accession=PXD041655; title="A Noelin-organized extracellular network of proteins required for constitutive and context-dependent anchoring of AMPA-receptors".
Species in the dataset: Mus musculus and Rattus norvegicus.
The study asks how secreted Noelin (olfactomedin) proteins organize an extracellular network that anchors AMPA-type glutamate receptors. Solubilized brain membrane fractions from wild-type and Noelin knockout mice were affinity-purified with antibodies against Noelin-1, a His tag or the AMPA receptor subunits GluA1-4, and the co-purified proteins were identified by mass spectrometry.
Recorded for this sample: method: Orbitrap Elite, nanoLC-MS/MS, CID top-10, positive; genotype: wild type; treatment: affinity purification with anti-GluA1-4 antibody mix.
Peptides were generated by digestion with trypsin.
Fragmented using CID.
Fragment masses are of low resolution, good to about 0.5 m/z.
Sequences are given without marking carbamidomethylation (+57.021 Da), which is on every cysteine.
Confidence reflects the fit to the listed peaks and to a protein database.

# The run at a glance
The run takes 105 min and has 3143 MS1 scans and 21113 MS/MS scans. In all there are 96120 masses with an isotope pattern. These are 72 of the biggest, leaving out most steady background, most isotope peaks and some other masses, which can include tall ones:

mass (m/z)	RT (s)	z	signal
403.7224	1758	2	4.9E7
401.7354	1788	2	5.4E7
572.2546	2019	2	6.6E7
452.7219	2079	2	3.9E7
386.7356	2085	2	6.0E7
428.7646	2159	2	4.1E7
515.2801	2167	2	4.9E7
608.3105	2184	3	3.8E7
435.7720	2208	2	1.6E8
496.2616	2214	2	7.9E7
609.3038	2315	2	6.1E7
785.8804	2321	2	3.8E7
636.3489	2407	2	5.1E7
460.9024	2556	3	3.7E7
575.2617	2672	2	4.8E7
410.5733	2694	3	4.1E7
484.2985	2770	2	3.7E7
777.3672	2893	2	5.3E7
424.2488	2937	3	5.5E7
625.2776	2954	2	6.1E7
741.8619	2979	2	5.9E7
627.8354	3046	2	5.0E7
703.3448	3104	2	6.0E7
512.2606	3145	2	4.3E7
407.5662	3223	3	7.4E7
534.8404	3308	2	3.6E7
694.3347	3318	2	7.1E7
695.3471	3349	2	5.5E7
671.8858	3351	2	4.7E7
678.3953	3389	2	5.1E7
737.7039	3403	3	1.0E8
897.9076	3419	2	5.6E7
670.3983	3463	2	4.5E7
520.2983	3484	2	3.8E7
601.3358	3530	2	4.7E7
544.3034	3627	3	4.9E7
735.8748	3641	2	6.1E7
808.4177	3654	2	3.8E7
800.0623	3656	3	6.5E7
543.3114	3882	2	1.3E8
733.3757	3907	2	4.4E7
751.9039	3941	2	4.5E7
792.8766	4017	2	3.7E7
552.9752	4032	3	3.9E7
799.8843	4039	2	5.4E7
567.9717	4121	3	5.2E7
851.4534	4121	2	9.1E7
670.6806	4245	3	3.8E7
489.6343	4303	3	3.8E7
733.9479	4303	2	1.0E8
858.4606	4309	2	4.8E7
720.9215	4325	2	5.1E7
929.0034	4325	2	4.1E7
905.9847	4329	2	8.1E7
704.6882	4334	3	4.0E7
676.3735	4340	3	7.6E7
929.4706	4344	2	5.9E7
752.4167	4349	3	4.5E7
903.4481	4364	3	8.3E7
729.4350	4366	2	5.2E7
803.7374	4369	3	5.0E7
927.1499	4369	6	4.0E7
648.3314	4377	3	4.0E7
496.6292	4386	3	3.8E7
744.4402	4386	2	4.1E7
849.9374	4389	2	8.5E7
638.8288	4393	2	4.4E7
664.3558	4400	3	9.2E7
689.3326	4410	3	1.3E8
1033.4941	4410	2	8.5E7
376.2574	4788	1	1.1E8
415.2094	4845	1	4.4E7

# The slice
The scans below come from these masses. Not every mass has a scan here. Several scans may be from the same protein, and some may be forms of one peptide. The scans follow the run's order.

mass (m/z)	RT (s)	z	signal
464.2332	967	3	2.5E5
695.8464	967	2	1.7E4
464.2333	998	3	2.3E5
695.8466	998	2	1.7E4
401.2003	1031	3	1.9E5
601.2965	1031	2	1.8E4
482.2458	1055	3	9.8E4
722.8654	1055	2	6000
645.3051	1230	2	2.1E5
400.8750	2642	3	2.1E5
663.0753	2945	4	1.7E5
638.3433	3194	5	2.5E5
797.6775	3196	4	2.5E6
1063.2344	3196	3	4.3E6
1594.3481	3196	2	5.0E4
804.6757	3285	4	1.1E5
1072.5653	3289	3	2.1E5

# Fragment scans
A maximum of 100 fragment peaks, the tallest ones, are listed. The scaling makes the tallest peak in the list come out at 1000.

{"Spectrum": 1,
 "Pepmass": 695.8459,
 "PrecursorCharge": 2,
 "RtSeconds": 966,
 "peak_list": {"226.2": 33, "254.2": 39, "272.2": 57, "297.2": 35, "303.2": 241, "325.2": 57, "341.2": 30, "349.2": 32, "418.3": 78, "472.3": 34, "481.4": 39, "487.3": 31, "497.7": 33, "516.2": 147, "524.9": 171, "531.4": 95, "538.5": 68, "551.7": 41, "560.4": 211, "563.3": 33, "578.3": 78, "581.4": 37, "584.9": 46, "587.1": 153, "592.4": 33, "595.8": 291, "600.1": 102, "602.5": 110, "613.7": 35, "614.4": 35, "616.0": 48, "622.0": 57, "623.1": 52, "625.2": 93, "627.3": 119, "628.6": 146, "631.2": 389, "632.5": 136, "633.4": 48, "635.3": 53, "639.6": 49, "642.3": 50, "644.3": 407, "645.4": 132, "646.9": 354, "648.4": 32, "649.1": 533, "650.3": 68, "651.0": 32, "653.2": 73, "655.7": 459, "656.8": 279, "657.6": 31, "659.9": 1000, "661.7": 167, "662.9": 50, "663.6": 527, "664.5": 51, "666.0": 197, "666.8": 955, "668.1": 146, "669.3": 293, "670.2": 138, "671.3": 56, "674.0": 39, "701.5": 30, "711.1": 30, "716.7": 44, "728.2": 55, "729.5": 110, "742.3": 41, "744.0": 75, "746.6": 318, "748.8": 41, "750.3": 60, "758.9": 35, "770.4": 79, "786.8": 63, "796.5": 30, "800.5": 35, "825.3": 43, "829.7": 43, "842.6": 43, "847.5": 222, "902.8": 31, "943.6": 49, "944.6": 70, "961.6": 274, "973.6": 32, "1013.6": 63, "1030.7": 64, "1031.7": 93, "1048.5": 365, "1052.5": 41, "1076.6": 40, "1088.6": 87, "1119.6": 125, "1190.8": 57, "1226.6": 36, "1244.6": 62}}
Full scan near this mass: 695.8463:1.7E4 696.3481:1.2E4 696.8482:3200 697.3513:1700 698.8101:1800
Ions assigned: 303.2 -> y2, 418.3 -> y3, 531.4 -> y4, 632.5 -> y5, 746.6 -> y6, 847.5 -> y7, 961.6 -> y8, 1048.5 -> y9, 524.9 -> y9++, 1119.6 -> y10, 560.4 -> y10++, 1190.8 -> y11, 595.8 -> y11++, 631.2 -> y12++, 272.2 -> b3, 973.6 -> b10, 1088.6 -> b11, 1244.6 -> b12, 614.4 -> y5-H2O, 729.5 -> y6-NH3, 943.6 -> y8-H2O, 944.6 -> y8-NH3, 587.1 -> y11-H2O++, 254.2 -> b3-H2O, 325.2 -> b4-H2O, 627.3 -> b7-H2O, 742.3 -> b8-NH3, 1226.6 -> b12-H2O, 633.4 -> y5 M+1
Peptide: EAAASNTNTLN[Deamidated]RK
Conf.: secure
From: Voltage-dependent calcium channel gamma-8 subunit (Cacng8, Q8VHW2)

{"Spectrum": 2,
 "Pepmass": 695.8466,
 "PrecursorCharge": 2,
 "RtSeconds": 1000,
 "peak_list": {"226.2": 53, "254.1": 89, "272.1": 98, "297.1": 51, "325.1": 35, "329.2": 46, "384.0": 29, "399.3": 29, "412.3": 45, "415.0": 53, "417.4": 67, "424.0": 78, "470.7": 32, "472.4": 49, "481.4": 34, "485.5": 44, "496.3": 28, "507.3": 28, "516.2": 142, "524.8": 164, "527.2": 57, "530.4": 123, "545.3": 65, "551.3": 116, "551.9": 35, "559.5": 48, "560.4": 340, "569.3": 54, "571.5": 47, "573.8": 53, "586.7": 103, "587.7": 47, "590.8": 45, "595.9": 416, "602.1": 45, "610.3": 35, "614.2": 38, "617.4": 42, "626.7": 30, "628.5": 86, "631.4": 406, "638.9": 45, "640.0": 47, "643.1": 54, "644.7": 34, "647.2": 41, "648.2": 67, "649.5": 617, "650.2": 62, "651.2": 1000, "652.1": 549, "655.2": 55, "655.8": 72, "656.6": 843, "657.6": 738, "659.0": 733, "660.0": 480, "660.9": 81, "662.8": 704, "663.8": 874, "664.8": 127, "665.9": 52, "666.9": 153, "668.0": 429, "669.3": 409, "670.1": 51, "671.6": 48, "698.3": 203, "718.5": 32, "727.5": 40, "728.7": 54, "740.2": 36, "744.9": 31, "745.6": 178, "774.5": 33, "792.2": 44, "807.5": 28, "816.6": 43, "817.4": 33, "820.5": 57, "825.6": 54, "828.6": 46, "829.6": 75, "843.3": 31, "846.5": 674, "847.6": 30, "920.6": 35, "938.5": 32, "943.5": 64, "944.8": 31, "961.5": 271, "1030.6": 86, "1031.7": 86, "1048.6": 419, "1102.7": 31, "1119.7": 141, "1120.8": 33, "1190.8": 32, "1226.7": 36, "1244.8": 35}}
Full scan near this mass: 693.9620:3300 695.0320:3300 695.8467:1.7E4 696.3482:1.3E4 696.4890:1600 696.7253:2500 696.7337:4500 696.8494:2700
Same precursor as scan 1. A modification may sit on another residue here, which would move the fragments between the two sites. Shared peaks include that scan's b3, y8, y9, y9++, y10, y10++ and y11++.
Ions assigned: 417.4 -> y3, 530.4 -> y4, 631.4 -> y5, 745.6 -> y6, 846.5 -> y7, 961.5 -> y8, 1048.6 -> y9, 524.8 -> y9++, 1119.7 -> y10, 560.4 -> y10++, 595.9 -> y11++, 272.1 -> b3, 545.3 -> b6, 399.3 -> y3-H2O, 727.5 -> y6-H2O, 828.6 -> y7-H2O, 829.6 -> y7-NH3, 943.5 -> y8-H2O, 1030.6 -> y9-H2O, 1102.7 -> y10-NH3, 551.3 -> y10-H2O++, 586.7 -> y11-H2O++, 254.1 -> b3-H2O, 325.1 -> b4-H2O, 412.3 -> b5-H2O, 527.2 -> b6-H2O, 843.3 -> b9-H2O, 847.6 -> y7 M+1, 1120.8 -> y10 M+1
Peptide: EAAASN[Deamidated]TNTLNRK
Conf.: secure
From: Voltage-dependent calcium channel gamma-8 subunit (Cacng8, Q8VHW2)

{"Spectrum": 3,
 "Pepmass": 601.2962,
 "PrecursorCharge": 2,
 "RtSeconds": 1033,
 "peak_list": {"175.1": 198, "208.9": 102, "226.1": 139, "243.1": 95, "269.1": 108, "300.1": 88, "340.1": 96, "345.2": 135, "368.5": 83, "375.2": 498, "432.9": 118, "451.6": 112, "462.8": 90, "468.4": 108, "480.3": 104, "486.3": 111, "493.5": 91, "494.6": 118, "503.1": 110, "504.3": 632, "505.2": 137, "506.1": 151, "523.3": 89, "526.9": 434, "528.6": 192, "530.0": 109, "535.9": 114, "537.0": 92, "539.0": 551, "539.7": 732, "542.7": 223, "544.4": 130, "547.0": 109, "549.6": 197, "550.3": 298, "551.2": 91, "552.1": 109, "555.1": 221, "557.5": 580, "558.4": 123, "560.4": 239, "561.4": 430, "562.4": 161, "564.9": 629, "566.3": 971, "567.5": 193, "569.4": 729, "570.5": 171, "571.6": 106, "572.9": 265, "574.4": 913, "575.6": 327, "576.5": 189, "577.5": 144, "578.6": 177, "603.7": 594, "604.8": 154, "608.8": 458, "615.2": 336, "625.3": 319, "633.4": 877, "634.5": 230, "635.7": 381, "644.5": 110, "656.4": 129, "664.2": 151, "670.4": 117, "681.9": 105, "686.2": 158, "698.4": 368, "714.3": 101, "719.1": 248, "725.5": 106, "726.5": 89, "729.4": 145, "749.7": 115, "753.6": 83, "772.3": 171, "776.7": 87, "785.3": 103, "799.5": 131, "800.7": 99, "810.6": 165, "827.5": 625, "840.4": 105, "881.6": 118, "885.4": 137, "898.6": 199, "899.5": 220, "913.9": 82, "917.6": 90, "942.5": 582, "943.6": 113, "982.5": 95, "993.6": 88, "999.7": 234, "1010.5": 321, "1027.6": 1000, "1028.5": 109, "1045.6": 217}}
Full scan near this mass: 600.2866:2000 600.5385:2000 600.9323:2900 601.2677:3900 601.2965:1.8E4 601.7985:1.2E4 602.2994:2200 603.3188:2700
Ions assigned: 175.1 -> y1, 375.2 -> y3, 504.3 -> y4, 633.4 -> y5, 243.1 -> b2, 300.1 -> b3, 569.4 -> b5, 698.4 -> b6, 827.5 -> b7, 898.6 -> b8, 1027.6 -> b9, 486.3 -> y4-H2O, 226.1 -> b2-NH3, 1010.5 -> b9-NH3, 505.2 -> y4 M+1, 570.5 -> b5 M+1, 634.5 -> y5 M+1, 1028.5 -> b9 M+1
Peptide: NQGLREEAER
Conf.: secure
From: Huntingtin-interacting protein 1-related protein (Hip1r, Q9JKY5)

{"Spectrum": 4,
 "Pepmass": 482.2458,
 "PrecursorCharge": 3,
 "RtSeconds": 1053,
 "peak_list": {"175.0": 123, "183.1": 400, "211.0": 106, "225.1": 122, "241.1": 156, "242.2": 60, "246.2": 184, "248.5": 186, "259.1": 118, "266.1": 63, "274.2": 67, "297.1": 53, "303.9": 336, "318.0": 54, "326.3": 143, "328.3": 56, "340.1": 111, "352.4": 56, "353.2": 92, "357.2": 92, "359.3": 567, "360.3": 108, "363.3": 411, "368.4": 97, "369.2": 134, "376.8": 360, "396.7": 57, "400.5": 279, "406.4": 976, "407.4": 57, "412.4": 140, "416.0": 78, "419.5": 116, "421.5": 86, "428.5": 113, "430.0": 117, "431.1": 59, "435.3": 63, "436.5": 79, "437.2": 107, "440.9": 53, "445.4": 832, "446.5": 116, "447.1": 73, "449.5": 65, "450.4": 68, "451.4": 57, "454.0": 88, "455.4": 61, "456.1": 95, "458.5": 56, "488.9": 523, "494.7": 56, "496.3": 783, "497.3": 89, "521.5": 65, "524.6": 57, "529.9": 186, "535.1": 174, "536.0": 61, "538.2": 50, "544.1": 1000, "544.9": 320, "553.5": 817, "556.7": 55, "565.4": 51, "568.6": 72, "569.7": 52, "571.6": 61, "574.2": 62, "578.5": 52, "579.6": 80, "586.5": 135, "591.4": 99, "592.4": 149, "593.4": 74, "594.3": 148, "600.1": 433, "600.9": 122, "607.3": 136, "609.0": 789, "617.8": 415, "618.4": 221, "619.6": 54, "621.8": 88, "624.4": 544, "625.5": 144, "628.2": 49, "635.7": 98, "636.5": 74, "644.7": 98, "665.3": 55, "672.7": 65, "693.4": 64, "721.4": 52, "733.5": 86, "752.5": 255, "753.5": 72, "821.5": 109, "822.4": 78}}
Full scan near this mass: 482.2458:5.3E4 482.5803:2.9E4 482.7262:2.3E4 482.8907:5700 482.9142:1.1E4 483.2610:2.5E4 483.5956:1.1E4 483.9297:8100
Ions assigned: 175.0 -> y1, 246.2 -> y2, 359.3 -> y3, 496.3 -> y4, 624.4 -> y5, 752.5 -> y6, 376.8 -> y6++, 445.4 -> y7++, 488.9 -> y8++, 553.5 -> y9++, 617.8 -> y10++, 340.1 -> b3, 693.4 -> b6, 544.1 -> b9++, 600.1 -> b10++, 538.2 -> b5-H2O, 183.1 -> a2, 360.3 -> y3 M+1, 497.3 -> y4 M+1, 625.5 -> y5 M+1, 753.5 -> y6 M+1
Peptide: [Gln->pyro-Glu]-QVEESHKQHLAR
Conf.: secure
From: Noelin (Olfm1, O88998)

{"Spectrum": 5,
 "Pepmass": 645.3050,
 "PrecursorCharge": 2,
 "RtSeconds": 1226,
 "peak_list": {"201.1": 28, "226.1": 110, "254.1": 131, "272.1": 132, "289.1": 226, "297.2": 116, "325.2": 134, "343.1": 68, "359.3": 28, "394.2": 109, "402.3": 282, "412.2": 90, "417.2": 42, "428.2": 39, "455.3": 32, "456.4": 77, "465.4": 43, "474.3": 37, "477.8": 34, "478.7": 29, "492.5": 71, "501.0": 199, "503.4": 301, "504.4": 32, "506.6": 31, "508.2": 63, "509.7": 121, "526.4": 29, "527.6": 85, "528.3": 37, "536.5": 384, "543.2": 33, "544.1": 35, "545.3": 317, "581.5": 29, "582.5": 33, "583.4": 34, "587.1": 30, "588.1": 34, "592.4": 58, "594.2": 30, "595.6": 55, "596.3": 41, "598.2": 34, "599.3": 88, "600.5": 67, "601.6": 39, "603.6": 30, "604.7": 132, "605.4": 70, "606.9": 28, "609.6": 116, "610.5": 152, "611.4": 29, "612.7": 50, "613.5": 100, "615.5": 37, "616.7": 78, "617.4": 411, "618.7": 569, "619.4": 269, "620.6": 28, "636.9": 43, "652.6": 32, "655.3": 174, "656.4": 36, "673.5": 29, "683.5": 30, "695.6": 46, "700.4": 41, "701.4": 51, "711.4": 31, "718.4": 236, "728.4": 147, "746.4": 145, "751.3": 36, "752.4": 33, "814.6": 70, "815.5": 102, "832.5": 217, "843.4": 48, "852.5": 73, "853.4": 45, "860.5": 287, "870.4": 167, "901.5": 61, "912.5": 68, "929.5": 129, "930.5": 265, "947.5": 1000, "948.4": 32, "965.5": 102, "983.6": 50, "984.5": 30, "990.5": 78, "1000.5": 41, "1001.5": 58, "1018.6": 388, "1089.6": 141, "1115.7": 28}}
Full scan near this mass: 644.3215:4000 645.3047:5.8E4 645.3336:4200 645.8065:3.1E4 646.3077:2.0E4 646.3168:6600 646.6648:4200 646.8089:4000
Against scan 1, the neutral mass is about 101.08 Da lighter. Shared peaks include scan 1's b3. Moved by the same mass: scan 1's y7 to 746.4 (y6 here), y8 to 860.5 (y7 here), y9 to 947.5 (y8 here), y10 to 1018.6 (y9 here), y11 to 1089.6 (y10 here).
Ions assigned: 289.1 -> y2, 402.3 -> y3, 503.4 -> y4, 617.4 -> y5, 746.4 -> y6, 860.5 -> y7, 947.5 -> y8, 1018.6 -> y9, 1089.6 -> y10, 545.3 -> y10++, 201.1 -> b2, 272.1 -> b3, 343.1 -> b4, 673.5 -> b7, 1115.7 -> b11, 599.3 -> y5-H2O, 728.4 -> y6-H2O, 843.4 -> y7-NH3, 929.5 -> y8-H2O, 930.5 -> y8-NH3, 1000.5 -> y9-H2O, 536.5 -> y10-H2O++, 254.1 -> b3-H2O, 325.2 -> b4-H2O, 412.2 -> b5-H2O, 655.3 -> b7-H2O, 870.4 -> b9-H2O, 983.6 -> b10-H2O, 504.4 -> y4 M+1, 948.4 -> y8 M+1
Peptide: EAAASNT[Formyl]NTLNR
Conf.: favoured
Lower-ranked matches: EAAAS[Formyl]NTNTLNR - outside chance
From: Voltage-dependent calcium channel gamma-8 subunit (Cacng8, Q8VHW2)

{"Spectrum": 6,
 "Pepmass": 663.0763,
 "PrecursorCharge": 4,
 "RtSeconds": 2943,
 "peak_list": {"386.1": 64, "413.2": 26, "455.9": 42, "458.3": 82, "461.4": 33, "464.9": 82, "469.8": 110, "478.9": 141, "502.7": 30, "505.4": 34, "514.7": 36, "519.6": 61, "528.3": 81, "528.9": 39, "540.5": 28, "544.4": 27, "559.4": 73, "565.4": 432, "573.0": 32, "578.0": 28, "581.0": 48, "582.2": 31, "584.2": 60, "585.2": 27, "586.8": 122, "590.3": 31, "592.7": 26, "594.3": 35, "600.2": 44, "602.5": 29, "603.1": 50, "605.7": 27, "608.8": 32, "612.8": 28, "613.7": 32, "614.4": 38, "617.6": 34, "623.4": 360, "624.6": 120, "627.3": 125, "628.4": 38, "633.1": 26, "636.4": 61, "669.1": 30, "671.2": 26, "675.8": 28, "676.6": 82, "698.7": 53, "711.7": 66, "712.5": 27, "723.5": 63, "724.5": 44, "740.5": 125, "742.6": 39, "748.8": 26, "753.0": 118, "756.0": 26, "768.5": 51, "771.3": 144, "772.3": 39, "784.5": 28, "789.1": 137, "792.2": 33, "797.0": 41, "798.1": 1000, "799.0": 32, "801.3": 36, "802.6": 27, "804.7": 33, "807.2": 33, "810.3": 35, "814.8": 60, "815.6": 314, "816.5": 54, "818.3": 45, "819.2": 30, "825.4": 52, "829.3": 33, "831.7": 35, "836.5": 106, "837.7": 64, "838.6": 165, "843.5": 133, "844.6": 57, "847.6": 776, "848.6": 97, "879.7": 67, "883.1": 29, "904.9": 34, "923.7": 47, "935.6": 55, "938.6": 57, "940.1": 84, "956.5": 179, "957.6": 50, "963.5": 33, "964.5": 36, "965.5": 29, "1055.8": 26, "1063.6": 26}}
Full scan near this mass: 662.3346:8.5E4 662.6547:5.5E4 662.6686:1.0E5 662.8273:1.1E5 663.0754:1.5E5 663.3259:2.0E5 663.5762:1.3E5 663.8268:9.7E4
Ions assigned: 458.3 -> y4, 771.3 -> y7, 740.5 -> y15++, 798.1 -> y16++, 847.6 -> y17++, 565.4 -> y17+++, 843.5 -> b8, 956.5 -> b9, 478.9 -> b9++, 940.1 -> b19++, 789.1 -> y16-H2O++, 838.6 -> y17-H2O++, 528.3 -> b10++ or a5, 627.3 -> b6 or b19+++, 676.6 -> y13++ or b14-H2O++, 772.3 -> y7 M+1, 844.6 -> b8 M+1, 957.6 -> b9 M+1
Peptide: FSHLAADTIVN[Deamidated]GAATSHLAPTDPADR
Conf.: probable
From: Huntingtin-interacting protein 1-related protein (Hip1r, Q9JKY5)

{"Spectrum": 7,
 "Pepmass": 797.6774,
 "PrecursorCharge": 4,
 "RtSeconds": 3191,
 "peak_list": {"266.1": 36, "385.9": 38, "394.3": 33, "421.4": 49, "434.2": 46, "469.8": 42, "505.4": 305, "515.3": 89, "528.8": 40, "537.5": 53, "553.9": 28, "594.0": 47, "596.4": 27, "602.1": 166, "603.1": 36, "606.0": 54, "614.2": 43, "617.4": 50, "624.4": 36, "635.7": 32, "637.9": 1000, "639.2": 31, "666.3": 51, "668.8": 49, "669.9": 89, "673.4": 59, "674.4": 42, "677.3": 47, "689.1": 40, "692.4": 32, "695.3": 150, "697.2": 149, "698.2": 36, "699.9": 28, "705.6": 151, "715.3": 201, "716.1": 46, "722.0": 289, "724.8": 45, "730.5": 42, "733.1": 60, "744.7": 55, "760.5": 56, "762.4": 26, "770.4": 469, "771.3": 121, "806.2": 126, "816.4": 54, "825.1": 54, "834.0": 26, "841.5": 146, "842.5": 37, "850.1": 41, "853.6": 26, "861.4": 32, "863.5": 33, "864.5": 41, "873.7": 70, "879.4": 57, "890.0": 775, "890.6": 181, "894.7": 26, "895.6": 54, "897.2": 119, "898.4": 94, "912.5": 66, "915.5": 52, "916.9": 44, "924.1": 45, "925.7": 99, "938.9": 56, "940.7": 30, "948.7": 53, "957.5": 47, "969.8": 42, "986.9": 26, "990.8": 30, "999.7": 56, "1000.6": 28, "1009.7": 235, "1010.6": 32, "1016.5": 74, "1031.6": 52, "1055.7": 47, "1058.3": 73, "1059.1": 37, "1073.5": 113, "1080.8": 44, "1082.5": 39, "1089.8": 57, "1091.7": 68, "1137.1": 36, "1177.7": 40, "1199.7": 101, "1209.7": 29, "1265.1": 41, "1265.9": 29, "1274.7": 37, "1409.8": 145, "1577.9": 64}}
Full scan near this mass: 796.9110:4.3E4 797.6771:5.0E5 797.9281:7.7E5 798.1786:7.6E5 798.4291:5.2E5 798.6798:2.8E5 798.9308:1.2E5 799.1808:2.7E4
Ions assigned: 505.4 -> y5, 770.4 -> y8, 841.5 -> y9, 912.5 -> y10, 1274.7 -> y14, 637.9 -> y14++, 722.0 -> y16++, 806.2 -> y18++, 890.0 -> y20++, 925.7 -> y21++, 1137.1 -> y26++, 515.3 -> b6, 715.3 -> b8, 816.4 -> b9, 915.5 -> b10, 1016.5 -> b11, 1073.5 -> b12, 669.9 -> b15++, 1409.8 -> b16, 705.6 -> b16++, 1577.9 -> b18, 957.5 -> b22++, 1209.7 -> b28++, 1009.7 -> y11 or y23++, 771.3 -> y8 M+1, 842.5 -> y9 M+1
Peptide: EAASGVTVTVTGPPAAPAPAPAPPAPAAPAPGTLSK
Conf.: secure
From: Voltage-dependent calcium channel gamma-8 subunit (Cacng8, Q8VHW2)

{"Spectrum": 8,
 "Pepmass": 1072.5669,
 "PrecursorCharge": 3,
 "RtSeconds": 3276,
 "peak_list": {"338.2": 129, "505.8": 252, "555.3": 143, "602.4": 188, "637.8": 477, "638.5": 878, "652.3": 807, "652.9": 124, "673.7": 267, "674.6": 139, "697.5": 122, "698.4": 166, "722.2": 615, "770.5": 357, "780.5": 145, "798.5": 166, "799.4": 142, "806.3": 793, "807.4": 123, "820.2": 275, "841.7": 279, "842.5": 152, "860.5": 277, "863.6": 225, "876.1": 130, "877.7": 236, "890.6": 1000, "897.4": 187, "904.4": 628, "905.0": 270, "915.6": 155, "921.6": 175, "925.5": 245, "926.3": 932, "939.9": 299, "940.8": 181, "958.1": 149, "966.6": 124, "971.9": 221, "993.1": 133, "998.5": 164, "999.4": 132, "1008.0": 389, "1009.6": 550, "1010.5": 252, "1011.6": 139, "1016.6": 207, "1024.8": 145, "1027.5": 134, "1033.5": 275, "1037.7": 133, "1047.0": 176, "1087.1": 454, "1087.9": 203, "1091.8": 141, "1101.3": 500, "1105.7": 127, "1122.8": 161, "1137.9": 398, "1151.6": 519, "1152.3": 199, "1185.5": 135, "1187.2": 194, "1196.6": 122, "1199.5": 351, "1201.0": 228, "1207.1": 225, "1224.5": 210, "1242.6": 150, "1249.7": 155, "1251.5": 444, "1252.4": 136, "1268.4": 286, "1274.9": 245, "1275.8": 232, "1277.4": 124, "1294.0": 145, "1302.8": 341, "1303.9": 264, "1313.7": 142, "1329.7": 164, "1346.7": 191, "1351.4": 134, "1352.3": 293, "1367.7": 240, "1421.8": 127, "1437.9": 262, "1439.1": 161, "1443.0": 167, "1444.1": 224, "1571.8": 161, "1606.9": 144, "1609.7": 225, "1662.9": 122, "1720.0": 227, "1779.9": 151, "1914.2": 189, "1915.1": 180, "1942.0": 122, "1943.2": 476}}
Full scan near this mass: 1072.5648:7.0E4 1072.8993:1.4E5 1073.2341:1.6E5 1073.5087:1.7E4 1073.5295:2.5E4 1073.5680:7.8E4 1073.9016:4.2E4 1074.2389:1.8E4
Ions assigned: 602.4 -> y6, 770.5 -> y8, 1009.6 -> y11, 1274.9 -> y14, 637.8 -> y14++, 1443.0 -> y16, 722.2 -> y16++, 806.3 -> y18++, 925.5 -> y21++, 1087.1 -> y25++, 1151.6 -> y26++, 1201.0 -> y27++, 1251.5 -> y28++, 1351.4 -> y30++, 915.6 -> b10, 1437.9 -> b16, 1942.0 -> b22, 971.9 -> b22++, 697.5 -> b8-H2O, 798.5 -> b9-H2O, 673.7 -> y15++ or y7, 841.7 -> y19++ or y9, 1010.5 -> y11 M+1, 1275.8 -> y14 M+1
Peptide: EAASGVTVTVT[Formyl]GPPAAPAPAPAPPAPAAPAPGTLSK
Conf.: outside chance
From: Voltage-dependent calcium channel gamma-8 subunit (Cacng8, Q8VHW2), if the peptide is right

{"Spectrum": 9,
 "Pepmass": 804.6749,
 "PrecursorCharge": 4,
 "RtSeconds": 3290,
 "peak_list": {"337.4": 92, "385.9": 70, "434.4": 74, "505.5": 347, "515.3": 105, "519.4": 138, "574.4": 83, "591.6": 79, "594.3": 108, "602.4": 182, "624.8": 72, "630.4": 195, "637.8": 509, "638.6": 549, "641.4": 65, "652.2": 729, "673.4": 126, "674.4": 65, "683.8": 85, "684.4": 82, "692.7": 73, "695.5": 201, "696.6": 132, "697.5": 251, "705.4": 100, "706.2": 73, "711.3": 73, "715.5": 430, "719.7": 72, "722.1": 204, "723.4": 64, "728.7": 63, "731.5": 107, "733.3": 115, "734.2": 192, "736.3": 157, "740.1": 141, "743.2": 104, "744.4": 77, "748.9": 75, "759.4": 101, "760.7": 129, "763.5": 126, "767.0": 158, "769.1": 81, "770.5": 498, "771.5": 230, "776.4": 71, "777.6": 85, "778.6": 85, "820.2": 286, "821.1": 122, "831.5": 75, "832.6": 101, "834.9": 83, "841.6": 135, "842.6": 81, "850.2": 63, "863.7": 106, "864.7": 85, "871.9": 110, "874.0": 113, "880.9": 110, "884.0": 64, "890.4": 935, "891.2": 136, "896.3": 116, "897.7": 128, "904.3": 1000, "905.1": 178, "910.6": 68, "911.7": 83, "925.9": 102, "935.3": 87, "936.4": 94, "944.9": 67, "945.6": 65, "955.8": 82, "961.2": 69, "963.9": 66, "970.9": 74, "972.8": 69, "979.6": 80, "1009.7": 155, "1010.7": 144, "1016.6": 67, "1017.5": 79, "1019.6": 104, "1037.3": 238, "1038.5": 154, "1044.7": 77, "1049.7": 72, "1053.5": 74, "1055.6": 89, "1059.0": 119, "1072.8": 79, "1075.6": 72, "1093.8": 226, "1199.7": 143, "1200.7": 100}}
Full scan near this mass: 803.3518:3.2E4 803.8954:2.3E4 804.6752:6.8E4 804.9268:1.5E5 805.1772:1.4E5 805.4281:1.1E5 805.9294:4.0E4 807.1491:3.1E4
Ions assigned: -
Peptide: not identified

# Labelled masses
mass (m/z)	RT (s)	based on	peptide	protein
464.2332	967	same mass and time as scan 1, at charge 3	EAAASNTNTLN[Deamidated]RK	Cacng8
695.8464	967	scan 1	EAAASNTNTLN[Deamidated]RK	Cacng8
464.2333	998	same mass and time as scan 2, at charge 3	EAAASN[Deamidated]TNTLNRK	Cacng8
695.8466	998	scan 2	EAAASN[Deamidated]TNTLNRK	Cacng8
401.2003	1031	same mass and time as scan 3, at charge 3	NQGLREEAER	Hip1r
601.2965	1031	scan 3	NQGLREEAER	Hip1r
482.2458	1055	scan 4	[Gln->pyro-Glu]-QVEESHKQHLAR	Olfm1
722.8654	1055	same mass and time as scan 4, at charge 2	[Gln->pyro-Glu]-QVEESHKQHLAR	Olfm1
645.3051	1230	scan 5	EAAASNT[Formyl]NTLNR (site uncertain)	Cacng8
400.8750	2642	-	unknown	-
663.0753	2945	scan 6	FSHLAADTIVN[Deamidated]GAATSHLAPTDPADR	Hip1r
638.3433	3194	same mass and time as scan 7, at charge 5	EAASGVTVTVTGPPAAPAPAPAPPAPAAPAPGTLSK	Cacng8
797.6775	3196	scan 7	EAASGVTVTVTGPPAAPAPAPAPPAPAAPAPGTLSK	Cacng8
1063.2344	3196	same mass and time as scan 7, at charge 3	EAASGVTVTVTGPPAAPAPAPAPPAPAAPAPGTLSK	Cacng8
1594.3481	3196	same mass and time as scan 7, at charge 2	EAASGVTVTVTGPPAAPAPAPAPPAPAAPAPGTLSK	Cacng8
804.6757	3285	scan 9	unknown	-
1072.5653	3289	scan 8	EAASGVTVTVT[Formyl]GPPAAPAPAPAPPAPAAPAPGTLSK (only a guess)	Cacng8, if the peptide is right

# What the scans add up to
- Scans 1, 2, 5 and 7: 3 peptides of Voltage-dependent calcium channel gamma-8 subunit (Cacng8, Q8VHW2). These scans cover residues 371-419 of its 423 residues. Scan 8 may belong here too.
- Scans 3 and 6: 2 peptides of Huntingtin-interacting protein 1-related protein (Hip1r, Q9JKY5). These scans cover residues 429-438 and 695-720 of its 1068 residues.